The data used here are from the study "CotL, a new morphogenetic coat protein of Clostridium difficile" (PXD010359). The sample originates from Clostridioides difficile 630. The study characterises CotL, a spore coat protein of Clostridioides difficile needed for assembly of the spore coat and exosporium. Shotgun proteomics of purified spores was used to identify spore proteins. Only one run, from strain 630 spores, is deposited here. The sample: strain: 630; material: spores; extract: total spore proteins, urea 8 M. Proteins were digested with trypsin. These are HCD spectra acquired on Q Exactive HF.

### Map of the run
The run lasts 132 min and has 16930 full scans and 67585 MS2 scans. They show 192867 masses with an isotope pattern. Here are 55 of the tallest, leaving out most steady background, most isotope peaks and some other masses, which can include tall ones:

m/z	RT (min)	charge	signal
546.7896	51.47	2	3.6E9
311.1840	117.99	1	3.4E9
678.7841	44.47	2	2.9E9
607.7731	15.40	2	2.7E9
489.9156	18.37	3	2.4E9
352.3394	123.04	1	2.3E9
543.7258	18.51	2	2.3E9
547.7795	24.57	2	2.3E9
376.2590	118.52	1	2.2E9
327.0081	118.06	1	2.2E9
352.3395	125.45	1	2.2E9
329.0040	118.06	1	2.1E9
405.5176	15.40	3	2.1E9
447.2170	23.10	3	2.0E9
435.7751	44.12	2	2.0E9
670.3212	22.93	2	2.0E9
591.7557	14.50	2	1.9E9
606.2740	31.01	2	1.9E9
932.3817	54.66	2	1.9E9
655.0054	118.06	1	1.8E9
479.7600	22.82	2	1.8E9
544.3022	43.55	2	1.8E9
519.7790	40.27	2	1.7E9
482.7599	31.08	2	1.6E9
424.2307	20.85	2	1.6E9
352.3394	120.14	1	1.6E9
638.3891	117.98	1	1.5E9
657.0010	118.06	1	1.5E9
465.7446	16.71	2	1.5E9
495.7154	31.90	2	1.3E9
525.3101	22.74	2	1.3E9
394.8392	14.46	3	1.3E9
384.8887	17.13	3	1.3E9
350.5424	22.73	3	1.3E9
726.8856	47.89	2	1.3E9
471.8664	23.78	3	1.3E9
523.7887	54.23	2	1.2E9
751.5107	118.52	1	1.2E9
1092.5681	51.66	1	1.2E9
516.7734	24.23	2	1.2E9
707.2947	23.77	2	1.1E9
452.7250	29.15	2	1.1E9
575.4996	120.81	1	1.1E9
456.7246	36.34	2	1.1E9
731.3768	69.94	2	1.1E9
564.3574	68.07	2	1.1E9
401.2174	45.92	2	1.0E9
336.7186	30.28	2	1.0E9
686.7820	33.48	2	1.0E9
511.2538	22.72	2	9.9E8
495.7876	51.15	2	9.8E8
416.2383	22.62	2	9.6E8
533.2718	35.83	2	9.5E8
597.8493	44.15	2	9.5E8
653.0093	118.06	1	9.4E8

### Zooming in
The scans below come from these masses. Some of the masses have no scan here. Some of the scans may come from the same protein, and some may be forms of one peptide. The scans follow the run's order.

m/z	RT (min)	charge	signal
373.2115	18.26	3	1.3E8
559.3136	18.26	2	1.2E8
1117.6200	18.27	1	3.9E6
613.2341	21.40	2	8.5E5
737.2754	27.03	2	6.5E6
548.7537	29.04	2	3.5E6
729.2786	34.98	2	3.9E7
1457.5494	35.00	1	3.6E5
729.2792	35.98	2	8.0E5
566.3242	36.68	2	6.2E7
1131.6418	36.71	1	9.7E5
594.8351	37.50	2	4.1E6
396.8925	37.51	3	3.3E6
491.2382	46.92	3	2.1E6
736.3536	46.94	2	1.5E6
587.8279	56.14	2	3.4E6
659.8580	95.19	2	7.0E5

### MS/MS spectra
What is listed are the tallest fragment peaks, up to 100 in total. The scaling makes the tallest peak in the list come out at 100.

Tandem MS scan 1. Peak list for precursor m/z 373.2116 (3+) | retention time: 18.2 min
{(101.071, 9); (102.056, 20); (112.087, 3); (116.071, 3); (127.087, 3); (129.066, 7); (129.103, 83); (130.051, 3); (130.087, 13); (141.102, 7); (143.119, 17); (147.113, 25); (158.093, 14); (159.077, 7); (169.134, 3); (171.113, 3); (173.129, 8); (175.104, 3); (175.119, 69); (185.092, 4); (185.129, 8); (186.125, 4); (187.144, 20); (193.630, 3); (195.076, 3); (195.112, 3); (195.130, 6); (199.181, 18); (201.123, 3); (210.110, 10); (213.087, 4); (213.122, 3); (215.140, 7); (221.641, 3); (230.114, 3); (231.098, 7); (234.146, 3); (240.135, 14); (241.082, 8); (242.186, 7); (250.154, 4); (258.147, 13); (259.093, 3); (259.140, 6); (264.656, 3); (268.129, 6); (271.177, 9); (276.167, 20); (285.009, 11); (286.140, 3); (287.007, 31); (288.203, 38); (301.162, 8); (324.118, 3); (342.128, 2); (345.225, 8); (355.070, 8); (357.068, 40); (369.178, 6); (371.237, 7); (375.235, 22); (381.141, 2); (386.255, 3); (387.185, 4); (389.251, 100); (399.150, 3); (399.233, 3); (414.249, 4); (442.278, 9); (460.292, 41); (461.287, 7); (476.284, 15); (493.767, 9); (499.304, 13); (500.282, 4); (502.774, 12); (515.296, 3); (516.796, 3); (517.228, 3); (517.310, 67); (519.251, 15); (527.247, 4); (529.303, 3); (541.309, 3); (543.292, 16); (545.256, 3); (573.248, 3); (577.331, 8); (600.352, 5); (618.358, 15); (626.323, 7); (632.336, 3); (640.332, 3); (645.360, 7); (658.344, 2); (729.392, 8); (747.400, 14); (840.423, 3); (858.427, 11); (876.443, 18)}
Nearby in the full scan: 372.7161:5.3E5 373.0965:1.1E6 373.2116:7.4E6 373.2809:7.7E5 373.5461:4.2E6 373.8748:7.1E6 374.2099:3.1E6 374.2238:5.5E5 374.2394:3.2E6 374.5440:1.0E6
Candidate sequences:
1. IKEETGATIR, probability 0.99
Ions assigned: 101.071 int(GA-CO), 102.056 Imm-E, 112.087 Imm-R-NH3, 129.066 int(GA), 158.093 y1-NH3, 159.077 int(TG), 175.119 y1, 186.125 y3-H2O^2+, 187.144 int(TI-CO), 195.130 y3^2+, 213.087 int(ET-H2O), 215.140 int(TI), 221.641 y4-H2O^2+, 230.114 int(TGA), 231.098 int(ET), 240.135 int(KE-H2O), 241.082 int(EE-H2O), 242.186 b2, 250.154 y5-H2O^2+, 258.147 int(KE), 259.093 int(EE), 271.177 y2-NH3, 288.203 y2, 301.162 b5^2+, 369.178 int(KEE-H2O), 371.237 y3-H2O, 387.185 int(KEE), 389.251 y3, 442.278 y4-H2O, 460.292 y4, 493.767 y9-H2O^2+, 499.304 y5-H2O, 500.282 y5-NH3, 502.774 y9^2+, 517.310 y5, 600.352 y6-H2O, 618.358 y6, 640.332 b6-H2O, 658.344 b6, 747.400 y7, 858.427 y8-H2O, 876.443 y8

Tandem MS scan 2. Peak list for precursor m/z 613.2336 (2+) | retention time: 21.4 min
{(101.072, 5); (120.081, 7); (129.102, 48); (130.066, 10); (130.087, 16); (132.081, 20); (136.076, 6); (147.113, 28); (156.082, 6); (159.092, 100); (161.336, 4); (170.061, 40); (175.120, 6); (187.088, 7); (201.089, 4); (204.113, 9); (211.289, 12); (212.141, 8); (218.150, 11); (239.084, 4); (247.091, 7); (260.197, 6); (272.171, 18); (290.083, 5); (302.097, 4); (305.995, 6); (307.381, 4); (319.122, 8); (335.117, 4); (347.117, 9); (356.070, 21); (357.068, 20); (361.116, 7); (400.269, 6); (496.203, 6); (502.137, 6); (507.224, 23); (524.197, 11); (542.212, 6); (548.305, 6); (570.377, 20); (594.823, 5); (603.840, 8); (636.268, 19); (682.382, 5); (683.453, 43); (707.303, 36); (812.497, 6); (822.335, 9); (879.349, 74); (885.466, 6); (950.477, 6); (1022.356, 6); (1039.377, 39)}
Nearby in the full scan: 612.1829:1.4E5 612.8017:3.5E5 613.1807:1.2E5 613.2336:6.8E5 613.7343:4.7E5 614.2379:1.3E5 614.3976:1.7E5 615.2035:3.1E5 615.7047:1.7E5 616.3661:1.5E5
Candidate sequences:
1. WC(cam)GDAEC(cam)EAK, probability 0.99
Ions assigned: 129.102 y1-H2O, 130.087 y1-NH3, 147.113 y1, 159.092 Imm-W, 201.089 int(AE), 218.150 y2, 290.083 int(EC(cam)), 319.122 a2, 347.117 b2, 361.116 int(AEC(cam)), 507.224 y4, 636.268 y5, 707.303 y6, 822.335 y7, 879.349 y8, 1022.356 y9-NH3, 1039.377 y9

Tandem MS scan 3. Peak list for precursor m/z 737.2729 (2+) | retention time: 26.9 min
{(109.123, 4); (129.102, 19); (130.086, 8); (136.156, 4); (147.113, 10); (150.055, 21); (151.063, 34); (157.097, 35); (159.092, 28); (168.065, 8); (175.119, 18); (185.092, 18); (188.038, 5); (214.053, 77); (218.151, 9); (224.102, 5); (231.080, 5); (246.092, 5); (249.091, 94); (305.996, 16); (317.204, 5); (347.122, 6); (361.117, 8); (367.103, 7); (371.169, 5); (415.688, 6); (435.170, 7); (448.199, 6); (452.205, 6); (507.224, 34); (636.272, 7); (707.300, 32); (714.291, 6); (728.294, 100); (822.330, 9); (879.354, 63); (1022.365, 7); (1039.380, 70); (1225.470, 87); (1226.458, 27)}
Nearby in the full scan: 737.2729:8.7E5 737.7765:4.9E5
Relative to scan 2, this peptide measures about 248.08 Da heavier. The peaks in common include that scan's y1, y2, y4, y5, y6, y7, y8 and y9.
Candidate sequences:
1. TM(ox)WC(cam)GDAEC(cam)EAK, probability 0.99
Ions assigned: 129.102 y1-H2O, 130.086 y1-NH3, 147.113 y1, 159.092 Imm-W, 185.092 b2-CH4SO, 218.151 y2, 231.080 b2-H2O, 249.091 b2, 361.117 int(AEC(cam)), 371.169 b3-CH4SO, 435.170 b3, 507.224 y4, 636.272 y5, 707.300 y6, 822.330 y7, 879.354 y8, 1022.365 y9-NH3, 1039.380 y9, 1225.470 y10

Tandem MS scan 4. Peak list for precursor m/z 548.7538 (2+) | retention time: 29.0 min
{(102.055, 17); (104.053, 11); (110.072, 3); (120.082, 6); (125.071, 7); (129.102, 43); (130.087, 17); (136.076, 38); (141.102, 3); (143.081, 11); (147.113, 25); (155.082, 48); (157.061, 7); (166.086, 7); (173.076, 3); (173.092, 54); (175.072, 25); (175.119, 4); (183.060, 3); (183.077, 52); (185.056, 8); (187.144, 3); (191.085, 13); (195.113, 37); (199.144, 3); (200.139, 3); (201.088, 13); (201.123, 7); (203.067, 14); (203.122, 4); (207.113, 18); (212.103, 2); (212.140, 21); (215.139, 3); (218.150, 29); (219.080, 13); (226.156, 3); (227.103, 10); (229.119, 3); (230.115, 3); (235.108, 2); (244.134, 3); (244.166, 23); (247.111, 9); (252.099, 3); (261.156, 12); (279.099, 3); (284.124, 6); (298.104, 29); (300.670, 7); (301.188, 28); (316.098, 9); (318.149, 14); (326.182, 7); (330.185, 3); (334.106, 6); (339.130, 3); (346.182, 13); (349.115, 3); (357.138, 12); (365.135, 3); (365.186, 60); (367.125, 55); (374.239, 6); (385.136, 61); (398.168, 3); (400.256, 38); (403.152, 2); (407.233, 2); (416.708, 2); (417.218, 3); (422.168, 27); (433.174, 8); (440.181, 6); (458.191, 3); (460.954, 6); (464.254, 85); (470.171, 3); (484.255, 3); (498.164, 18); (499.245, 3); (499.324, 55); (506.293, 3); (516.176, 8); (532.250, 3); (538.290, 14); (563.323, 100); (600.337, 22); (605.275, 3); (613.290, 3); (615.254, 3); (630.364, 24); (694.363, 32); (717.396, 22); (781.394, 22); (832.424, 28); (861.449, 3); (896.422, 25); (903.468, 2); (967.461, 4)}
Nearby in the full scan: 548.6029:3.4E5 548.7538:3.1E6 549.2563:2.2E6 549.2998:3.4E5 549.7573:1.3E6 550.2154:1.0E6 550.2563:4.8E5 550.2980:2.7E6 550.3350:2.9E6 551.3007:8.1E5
Candidate sequences:
1. EADSMVVM(ox)AK, probability 0.99
Ions assigned: 102.055 a1, 104.053 Imm-M, 129.102 y1-H2O, 130.087 y1-NH3, 147.113 y1, 173.092 a2, 175.072 int(DS-CO), 183.077 b2-H2O, 185.056 int(DS-H2O), 191.085 int(SM-CO), 199.144 int(VV), 200.139 y2-H2O, 201.088 b2, 201.123 y2-NH3, 203.067 int(DS), 218.150 y2, 219.080 int(SM), 247.111 int(VM(ox)), 298.104 b3-H2O, 301.188 y3-CH4SO, 316.098 int(DSM-H2O), 318.149 int(SMV), 330.185 int(MVV), 334.106 int(DSM), 346.182 int(VVM(ox)), 365.186 y3, 385.136 b4-H2O, 400.256 y4-CH4SO, 417.218 int(SMVV), 433.174 int(DSMV), 464.254 y4, 499.324 y5-CH4SO, 516.176 b5-H2O, 563.323 y5, 630.364 y6-CH4SO, 694.363 y6, 717.396 y7-CH4SO, 781.394 y7, 832.424 y8-CH4SO, 896.422 y8, 967.461 y9

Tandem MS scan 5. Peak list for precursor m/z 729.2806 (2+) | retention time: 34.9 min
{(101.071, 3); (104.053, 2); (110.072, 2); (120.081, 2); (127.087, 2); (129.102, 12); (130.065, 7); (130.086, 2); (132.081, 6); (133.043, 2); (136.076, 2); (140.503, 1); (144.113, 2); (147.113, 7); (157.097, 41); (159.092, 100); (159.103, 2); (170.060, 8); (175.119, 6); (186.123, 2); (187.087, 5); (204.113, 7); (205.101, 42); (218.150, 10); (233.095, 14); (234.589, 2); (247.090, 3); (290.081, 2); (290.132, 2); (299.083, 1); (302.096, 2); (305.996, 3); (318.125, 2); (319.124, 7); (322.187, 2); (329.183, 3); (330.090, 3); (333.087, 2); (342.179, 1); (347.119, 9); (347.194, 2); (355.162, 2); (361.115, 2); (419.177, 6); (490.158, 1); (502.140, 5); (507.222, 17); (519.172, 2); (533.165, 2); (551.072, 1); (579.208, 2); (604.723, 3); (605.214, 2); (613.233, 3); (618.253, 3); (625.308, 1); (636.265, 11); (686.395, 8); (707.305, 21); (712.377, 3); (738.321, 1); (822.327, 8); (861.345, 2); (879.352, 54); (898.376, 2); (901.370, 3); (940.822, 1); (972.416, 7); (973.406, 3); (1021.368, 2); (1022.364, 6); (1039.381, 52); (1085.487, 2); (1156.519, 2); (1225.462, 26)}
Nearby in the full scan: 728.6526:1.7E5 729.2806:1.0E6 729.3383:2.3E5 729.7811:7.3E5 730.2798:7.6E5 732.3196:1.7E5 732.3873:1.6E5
Compared with scan 3, the neutral mass is about 15.98 Da lighter. Recurring here: that scan's y2, y4, y5, y6, y7, y8, y9 and y10. Moved by the same mass: scan 3's b3 to 419.177.
Candidate sequences:
1. TMWC(cam)GDAEC(cam)EAK, probability 0.99
Ions assigned: 104.053 Imm-M, 129.102 y1-H2O, 130.086 y1-NH3, 133.043 Imm-C(cam), 147.113 y1, 159.092 Imm-W, 205.101 a2, 218.150 y2, 233.095 b2, 290.081 int(EC(cam)), 290.132 int(MW-CO), 318.125 int(MW), 319.124 int(WC(cam)-CO), 329.183 y3-H2O, 333.087 int(C(cam)GD), 347.119 int(WC(cam)), 347.194 y3, 361.115 int(AEC(cam)), 419.177 b3, 490.158 int(AEC(cam)E), 507.222 y4, 579.208 b4, 604.723 y10-NH3^2+, 613.233 y10^2+, 618.253 y5-H2O, 636.265 y5, 707.305 y6, 822.327 y7, 861.345 y8-H2O, 879.352 y8, 1021.368 y9-H2O, 1022.364 y9-NH3, 1039.381 y9, 1225.462 y10

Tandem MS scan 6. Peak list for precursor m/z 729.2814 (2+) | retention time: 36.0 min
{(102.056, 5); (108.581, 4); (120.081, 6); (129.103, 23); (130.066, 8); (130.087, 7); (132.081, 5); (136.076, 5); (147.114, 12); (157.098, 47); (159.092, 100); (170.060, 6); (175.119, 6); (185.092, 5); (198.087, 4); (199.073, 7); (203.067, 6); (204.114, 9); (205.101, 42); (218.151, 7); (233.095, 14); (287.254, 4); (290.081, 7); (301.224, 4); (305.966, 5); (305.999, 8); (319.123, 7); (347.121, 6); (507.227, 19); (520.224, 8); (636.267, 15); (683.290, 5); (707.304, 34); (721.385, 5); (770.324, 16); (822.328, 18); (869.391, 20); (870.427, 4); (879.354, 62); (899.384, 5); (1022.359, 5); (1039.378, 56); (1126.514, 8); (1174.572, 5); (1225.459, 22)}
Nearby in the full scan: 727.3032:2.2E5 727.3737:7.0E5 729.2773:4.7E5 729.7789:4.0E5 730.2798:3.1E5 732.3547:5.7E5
Same precursor as scan 5. The peaks in common include that scan's y2, y4, y5, y6, y7, y8, y9 and y10.
Candidate sequences:
1. TMWC(cam)GDAEC(cam)EAK, probability 0.99
Ions assigned: 102.056 Imm-E, 129.103 y1-H2O, 130.087 y1-NH3, 147.114 y1, 159.092 Imm-W, 205.101 a2, 218.151 y2, 233.095 b2, 290.081 int(EC(cam)), 507.227 y4, 636.267 y5, 707.304 y6, 822.328 y7, 879.354 y8, 1022.359 y9-NH3, 1039.378 y9, 1225.459 y10

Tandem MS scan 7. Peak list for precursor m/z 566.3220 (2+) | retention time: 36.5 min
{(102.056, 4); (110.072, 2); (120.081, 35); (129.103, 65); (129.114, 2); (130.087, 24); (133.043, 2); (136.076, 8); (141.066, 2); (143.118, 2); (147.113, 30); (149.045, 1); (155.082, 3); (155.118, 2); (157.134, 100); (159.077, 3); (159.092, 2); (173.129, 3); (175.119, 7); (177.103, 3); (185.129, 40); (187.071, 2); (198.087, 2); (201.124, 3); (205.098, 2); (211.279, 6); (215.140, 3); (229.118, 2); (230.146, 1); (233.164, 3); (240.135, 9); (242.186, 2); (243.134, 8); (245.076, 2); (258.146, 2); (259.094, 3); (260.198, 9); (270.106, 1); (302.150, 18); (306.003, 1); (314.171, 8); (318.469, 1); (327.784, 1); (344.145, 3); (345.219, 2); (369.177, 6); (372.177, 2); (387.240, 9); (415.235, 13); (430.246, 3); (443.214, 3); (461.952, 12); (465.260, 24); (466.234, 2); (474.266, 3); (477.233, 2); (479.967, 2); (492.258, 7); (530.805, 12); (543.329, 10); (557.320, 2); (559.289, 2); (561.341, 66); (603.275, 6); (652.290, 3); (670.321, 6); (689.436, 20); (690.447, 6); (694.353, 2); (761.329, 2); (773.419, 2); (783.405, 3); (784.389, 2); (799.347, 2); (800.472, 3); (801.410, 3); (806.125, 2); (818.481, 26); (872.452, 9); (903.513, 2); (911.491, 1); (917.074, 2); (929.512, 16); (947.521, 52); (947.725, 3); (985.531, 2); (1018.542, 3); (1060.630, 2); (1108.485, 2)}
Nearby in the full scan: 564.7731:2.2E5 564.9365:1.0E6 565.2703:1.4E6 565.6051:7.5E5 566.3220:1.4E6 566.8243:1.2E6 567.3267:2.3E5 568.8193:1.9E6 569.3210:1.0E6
Candidate sequences:
1. ALEEKPGFIK, probability 0.99
Ions assigned: 102.056 Imm-E, 120.081 Imm-F, 129.103 y1-H2O, 130.087 y1-NH3, 147.113 y1, 155.082 int(PG), 157.134 a2, 177.103 int(GF-CO), 185.129 b2, 205.098 int(GF), 215.140 int(LE-CO), 240.135 int(EK-H2O), 242.186 y2-H2O, 243.134 int(LE), 258.146 int(EK), 259.094 int(EE), 260.198 y2, 302.150 int(PGF), 314.171 b3, 345.219 y6^2+, 372.177 int(LEE), 415.235 int(PGFI), 430.246 int(KPGF), 443.214 b4, 465.260 y8-H2O^2+, 474.266 y8^2+, 530.805 y9^2+, 557.320 precursor-H2O^2+, 561.341 y5, 689.436 y6, 800.472 y7-H2O, 818.481 y7, 872.452 b8, 929.512 y8-H2O, 947.521 y8, 985.531 b9

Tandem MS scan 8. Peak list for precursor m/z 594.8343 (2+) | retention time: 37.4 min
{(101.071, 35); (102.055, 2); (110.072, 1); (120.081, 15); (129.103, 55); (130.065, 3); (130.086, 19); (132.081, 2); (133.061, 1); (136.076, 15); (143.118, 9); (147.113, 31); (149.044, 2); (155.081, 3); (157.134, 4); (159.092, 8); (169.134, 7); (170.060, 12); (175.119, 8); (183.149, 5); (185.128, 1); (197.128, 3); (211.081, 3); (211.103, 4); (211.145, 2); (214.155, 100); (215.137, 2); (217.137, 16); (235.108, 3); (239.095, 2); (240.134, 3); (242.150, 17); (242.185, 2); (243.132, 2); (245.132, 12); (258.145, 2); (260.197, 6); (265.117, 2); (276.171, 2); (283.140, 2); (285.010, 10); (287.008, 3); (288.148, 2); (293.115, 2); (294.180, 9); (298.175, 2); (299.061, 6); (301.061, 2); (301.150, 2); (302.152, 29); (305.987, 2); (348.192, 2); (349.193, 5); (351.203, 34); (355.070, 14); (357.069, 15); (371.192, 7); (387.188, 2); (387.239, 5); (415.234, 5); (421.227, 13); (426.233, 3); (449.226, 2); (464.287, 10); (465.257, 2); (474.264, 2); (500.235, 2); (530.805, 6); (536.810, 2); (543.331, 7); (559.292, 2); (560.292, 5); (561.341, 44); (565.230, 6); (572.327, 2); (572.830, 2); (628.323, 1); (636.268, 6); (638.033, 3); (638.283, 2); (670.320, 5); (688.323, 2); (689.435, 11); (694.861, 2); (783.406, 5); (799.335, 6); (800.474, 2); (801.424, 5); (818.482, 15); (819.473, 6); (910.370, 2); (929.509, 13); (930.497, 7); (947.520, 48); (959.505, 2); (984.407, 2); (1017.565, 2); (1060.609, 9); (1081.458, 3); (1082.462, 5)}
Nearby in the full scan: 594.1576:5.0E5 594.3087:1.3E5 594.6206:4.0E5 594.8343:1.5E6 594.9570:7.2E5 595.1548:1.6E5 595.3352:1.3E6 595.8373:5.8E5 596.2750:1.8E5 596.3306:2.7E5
Against scan 7, this peptide measures about 57.02 Da heavier. Recurring here: scan 7's y1, y2, y5, y6, y7, y8, y8^2+ and y9^2+. Shifted by that mass: scan 7's b2 to 242.150, b3 to 371.192, b4 to 500.235.
Candidate sequences:
1. (cam)-ALEEKPGFIK, probability 0.85
2. anything else, probability 0.15
Ions assigned: 101.071 a1, 102.055 Imm-E, 120.081 Imm-F, 129.103 y1-H2O, 130.086 y1-NH3, 147.113 y1, 155.081 int(PG), 214.155 a2, 215.137 int(LE-CO), 240.134 int(EK-H2O), 242.150 b2, 242.185 y2-H2O, 243.132 int(LE), 258.145 int(EK), 260.197 y2, 302.152 int(PGF), 371.192 b3, 387.188 int(EEK), 415.234 int(PGFI), 464.287 y4, 465.257 y8-H2O^2+, 474.264 y8^2+, 500.235 b4, 530.805 y9^2+, 561.341 y5, 689.435 y6, 800.474 y7-H2O, 818.482 y7, 929.509 y8-H2O, 930.497 y8-NH3, 947.520 y8, 1060.609 y9

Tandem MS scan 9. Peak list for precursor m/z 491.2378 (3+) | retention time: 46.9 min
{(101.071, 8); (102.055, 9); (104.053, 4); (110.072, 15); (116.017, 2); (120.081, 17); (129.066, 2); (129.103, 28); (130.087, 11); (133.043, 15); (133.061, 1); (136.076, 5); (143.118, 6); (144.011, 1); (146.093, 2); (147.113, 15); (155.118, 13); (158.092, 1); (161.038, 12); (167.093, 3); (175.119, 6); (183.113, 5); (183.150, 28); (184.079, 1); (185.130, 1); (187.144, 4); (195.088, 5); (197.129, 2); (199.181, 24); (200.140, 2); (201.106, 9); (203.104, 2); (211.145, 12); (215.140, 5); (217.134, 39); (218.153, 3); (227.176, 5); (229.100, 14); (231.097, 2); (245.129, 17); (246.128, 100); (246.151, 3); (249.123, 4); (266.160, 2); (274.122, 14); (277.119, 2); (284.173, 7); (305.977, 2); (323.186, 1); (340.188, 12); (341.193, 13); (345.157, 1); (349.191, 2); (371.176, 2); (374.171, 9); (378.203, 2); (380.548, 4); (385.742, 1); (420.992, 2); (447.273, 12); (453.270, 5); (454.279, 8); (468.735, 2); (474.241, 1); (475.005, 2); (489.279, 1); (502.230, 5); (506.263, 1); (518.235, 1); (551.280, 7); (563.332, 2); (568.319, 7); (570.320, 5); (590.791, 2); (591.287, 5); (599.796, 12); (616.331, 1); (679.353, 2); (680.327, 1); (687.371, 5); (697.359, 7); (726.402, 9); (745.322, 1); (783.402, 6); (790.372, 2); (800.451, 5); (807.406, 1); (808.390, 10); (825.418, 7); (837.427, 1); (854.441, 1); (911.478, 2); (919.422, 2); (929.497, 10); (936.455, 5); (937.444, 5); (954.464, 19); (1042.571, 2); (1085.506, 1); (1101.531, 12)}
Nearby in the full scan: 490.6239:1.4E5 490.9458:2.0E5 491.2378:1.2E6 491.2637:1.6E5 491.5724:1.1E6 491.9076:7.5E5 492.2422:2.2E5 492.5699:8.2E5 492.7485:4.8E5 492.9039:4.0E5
Candidate sequences:
1. C(cam)LPFEQENLGHK, probability 0.99
Ions assigned: 101.071 Imm-Q, 102.055 Imm-E, 110.072 Imm-H, 120.081 Imm-F, 129.103 y1-H2O, 130.087 y1-NH3, 133.043 a1, 147.113 y1, 167.093 int(GH-CO), 183.150 int(LP-CO), 195.088 int(GH), 211.145 int(LP), 217.134 int(PF-CO), 245.129 int(PF), 246.128 a2, 249.123 int(FE-CO), 266.160 y2-H2O, 274.122 b2, 277.119 int(FE), 284.173 y2, 341.193 y3, 349.191 y6^2+, 371.176 b3, 374.171 int(PFE), 454.279 y4, 468.735 y8-H2O^2+, 502.230 int(PFEQ), 518.235 b4, 568.319 y5, 590.791 y10-H2O^2+, 591.287 y10-NH3^2+, 599.796 y10^2+, 679.353 y6-H2O, 680.327 y6-NH3, 697.359 y6, 807.406 y7-H2O, 808.390 y7-NH3, 825.418 y7, 936.455 y8-H2O, 937.444 y8-NH3, 954.464 y8, 1101.531 y9

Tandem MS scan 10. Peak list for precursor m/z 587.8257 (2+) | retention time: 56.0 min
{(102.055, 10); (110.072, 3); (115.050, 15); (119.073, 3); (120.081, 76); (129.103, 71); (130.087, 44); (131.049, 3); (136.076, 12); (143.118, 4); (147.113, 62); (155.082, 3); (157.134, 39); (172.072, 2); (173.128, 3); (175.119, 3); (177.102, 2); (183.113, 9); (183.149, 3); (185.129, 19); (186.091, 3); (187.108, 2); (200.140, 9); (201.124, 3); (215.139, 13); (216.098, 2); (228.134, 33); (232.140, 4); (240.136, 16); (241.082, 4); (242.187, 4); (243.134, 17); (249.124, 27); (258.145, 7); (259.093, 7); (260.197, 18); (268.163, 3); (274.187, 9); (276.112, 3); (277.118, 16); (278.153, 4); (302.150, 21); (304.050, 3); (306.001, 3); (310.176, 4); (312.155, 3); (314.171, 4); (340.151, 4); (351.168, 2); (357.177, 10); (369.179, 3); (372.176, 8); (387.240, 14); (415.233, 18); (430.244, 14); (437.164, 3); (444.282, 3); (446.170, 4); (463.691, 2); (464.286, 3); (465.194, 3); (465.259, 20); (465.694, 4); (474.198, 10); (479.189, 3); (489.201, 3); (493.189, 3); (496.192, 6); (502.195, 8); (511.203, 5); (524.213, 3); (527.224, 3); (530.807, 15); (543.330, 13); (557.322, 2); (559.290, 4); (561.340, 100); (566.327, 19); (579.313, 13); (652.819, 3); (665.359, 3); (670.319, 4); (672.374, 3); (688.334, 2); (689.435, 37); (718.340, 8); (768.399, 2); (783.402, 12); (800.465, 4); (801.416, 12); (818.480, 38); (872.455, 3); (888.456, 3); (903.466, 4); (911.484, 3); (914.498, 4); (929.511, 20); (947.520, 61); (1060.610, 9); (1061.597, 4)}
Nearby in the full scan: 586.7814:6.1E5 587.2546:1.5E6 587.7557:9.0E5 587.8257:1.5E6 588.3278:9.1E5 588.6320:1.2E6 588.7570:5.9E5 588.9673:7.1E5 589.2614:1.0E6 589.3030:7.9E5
Against scan 8, this peptide measures about 14.02 Da lighter. Shared peaks include scan 8's y2, y4, y5, y6, y7, y8, y9 and y9^2+. Moved by the same mass: that scan's b2 to 228.134, b3 to 357.177.
Candidate sequences:
1. (carb)-ALEEKPGFIK, probability 0.90
Ions assigned: 102.055 Imm-E, 115.050 b1, 120.081 Imm-F, 129.103 y1-H2O, 130.087 y1-NH3, 147.113 y1, 155.082 int(PG), 200.140 a2, 215.139 int(LE-CO), 228.134 b2, 240.136 int(EK-H2O), 241.082 int(EE-H2O), 242.187 y2-H2O, 243.134 int(LE), 258.145 int(EK), 259.093 int(EE), 260.197 y2, 302.150 int(PGF), 357.177 b3, 372.176 int(LEE), 415.233 int(PGFI), 430.244 int(KPGF), 464.286 y4, 465.259 y8-H2O^2+, 530.807 y9^2+, 561.340 y5, 579.313 precursor-NH3^2+, 689.435 y6, 768.399 b7, 800.465 y7-H2O, 818.480 y7, 929.511 y8-H2O, 947.520 y8, 1060.610 y9

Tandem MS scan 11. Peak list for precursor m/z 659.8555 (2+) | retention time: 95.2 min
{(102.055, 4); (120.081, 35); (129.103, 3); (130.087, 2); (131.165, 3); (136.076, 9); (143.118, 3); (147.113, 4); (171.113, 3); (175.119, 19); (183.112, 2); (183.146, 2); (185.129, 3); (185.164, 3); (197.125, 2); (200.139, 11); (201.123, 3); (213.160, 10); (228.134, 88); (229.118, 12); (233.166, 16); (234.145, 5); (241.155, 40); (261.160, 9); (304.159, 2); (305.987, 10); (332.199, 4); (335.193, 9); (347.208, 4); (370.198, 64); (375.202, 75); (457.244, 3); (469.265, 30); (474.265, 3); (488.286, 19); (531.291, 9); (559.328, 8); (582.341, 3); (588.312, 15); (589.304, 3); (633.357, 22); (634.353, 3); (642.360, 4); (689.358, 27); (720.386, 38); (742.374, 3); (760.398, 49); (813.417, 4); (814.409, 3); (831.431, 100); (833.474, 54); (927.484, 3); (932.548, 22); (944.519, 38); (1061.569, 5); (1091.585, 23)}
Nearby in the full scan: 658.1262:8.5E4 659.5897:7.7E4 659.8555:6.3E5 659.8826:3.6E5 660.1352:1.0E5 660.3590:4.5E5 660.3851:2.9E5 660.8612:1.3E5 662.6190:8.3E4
Candidate sequences: unknown

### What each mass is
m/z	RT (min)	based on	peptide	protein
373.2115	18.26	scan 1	IKEETGATIR	proS2
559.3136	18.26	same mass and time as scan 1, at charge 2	IKEETGATIR	proS2
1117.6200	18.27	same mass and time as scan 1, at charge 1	IKEETGATIR	proS2
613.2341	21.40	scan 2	WC(cam)GDAEC(cam)EAK	proS2
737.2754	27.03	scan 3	TM(ox)WC(cam)GDAEC(cam)EAK	proS2
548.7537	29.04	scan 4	EADSMVVM(ox)AK	proS2
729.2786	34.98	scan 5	TMWC(cam)GDAEC(cam)EAK	proS2
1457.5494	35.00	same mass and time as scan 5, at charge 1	TMWC(cam)GDAEC(cam)EAK	proS2
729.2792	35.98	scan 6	TMWC(cam)GDAEC(cam)EAK	proS2
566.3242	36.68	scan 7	ALEEKPGFIK	proS2
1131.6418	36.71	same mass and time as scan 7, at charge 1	ALEEKPGFIK	proS2
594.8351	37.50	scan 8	(cam)-ALEEKPGFIK	proS2
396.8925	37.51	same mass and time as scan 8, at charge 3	(cam)-ALEEKPGFIK	proS2
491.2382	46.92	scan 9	C(cam)LPFEQENLGHK	proS2
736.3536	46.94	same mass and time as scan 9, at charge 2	C(cam)LPFEQENLGHK	proS2
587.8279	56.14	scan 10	(carb)-ALEEKPGFIK	proS2
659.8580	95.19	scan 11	unknown	-

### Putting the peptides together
- Scans 1, 2, 3, 4, 5, 6, 7, 8, 9 and 10: 6 peptides of Proline--tRNA ligase 2 (proS2, Q18CD7). These scans cover residues 420-463 and 470-479 of its 481 residues.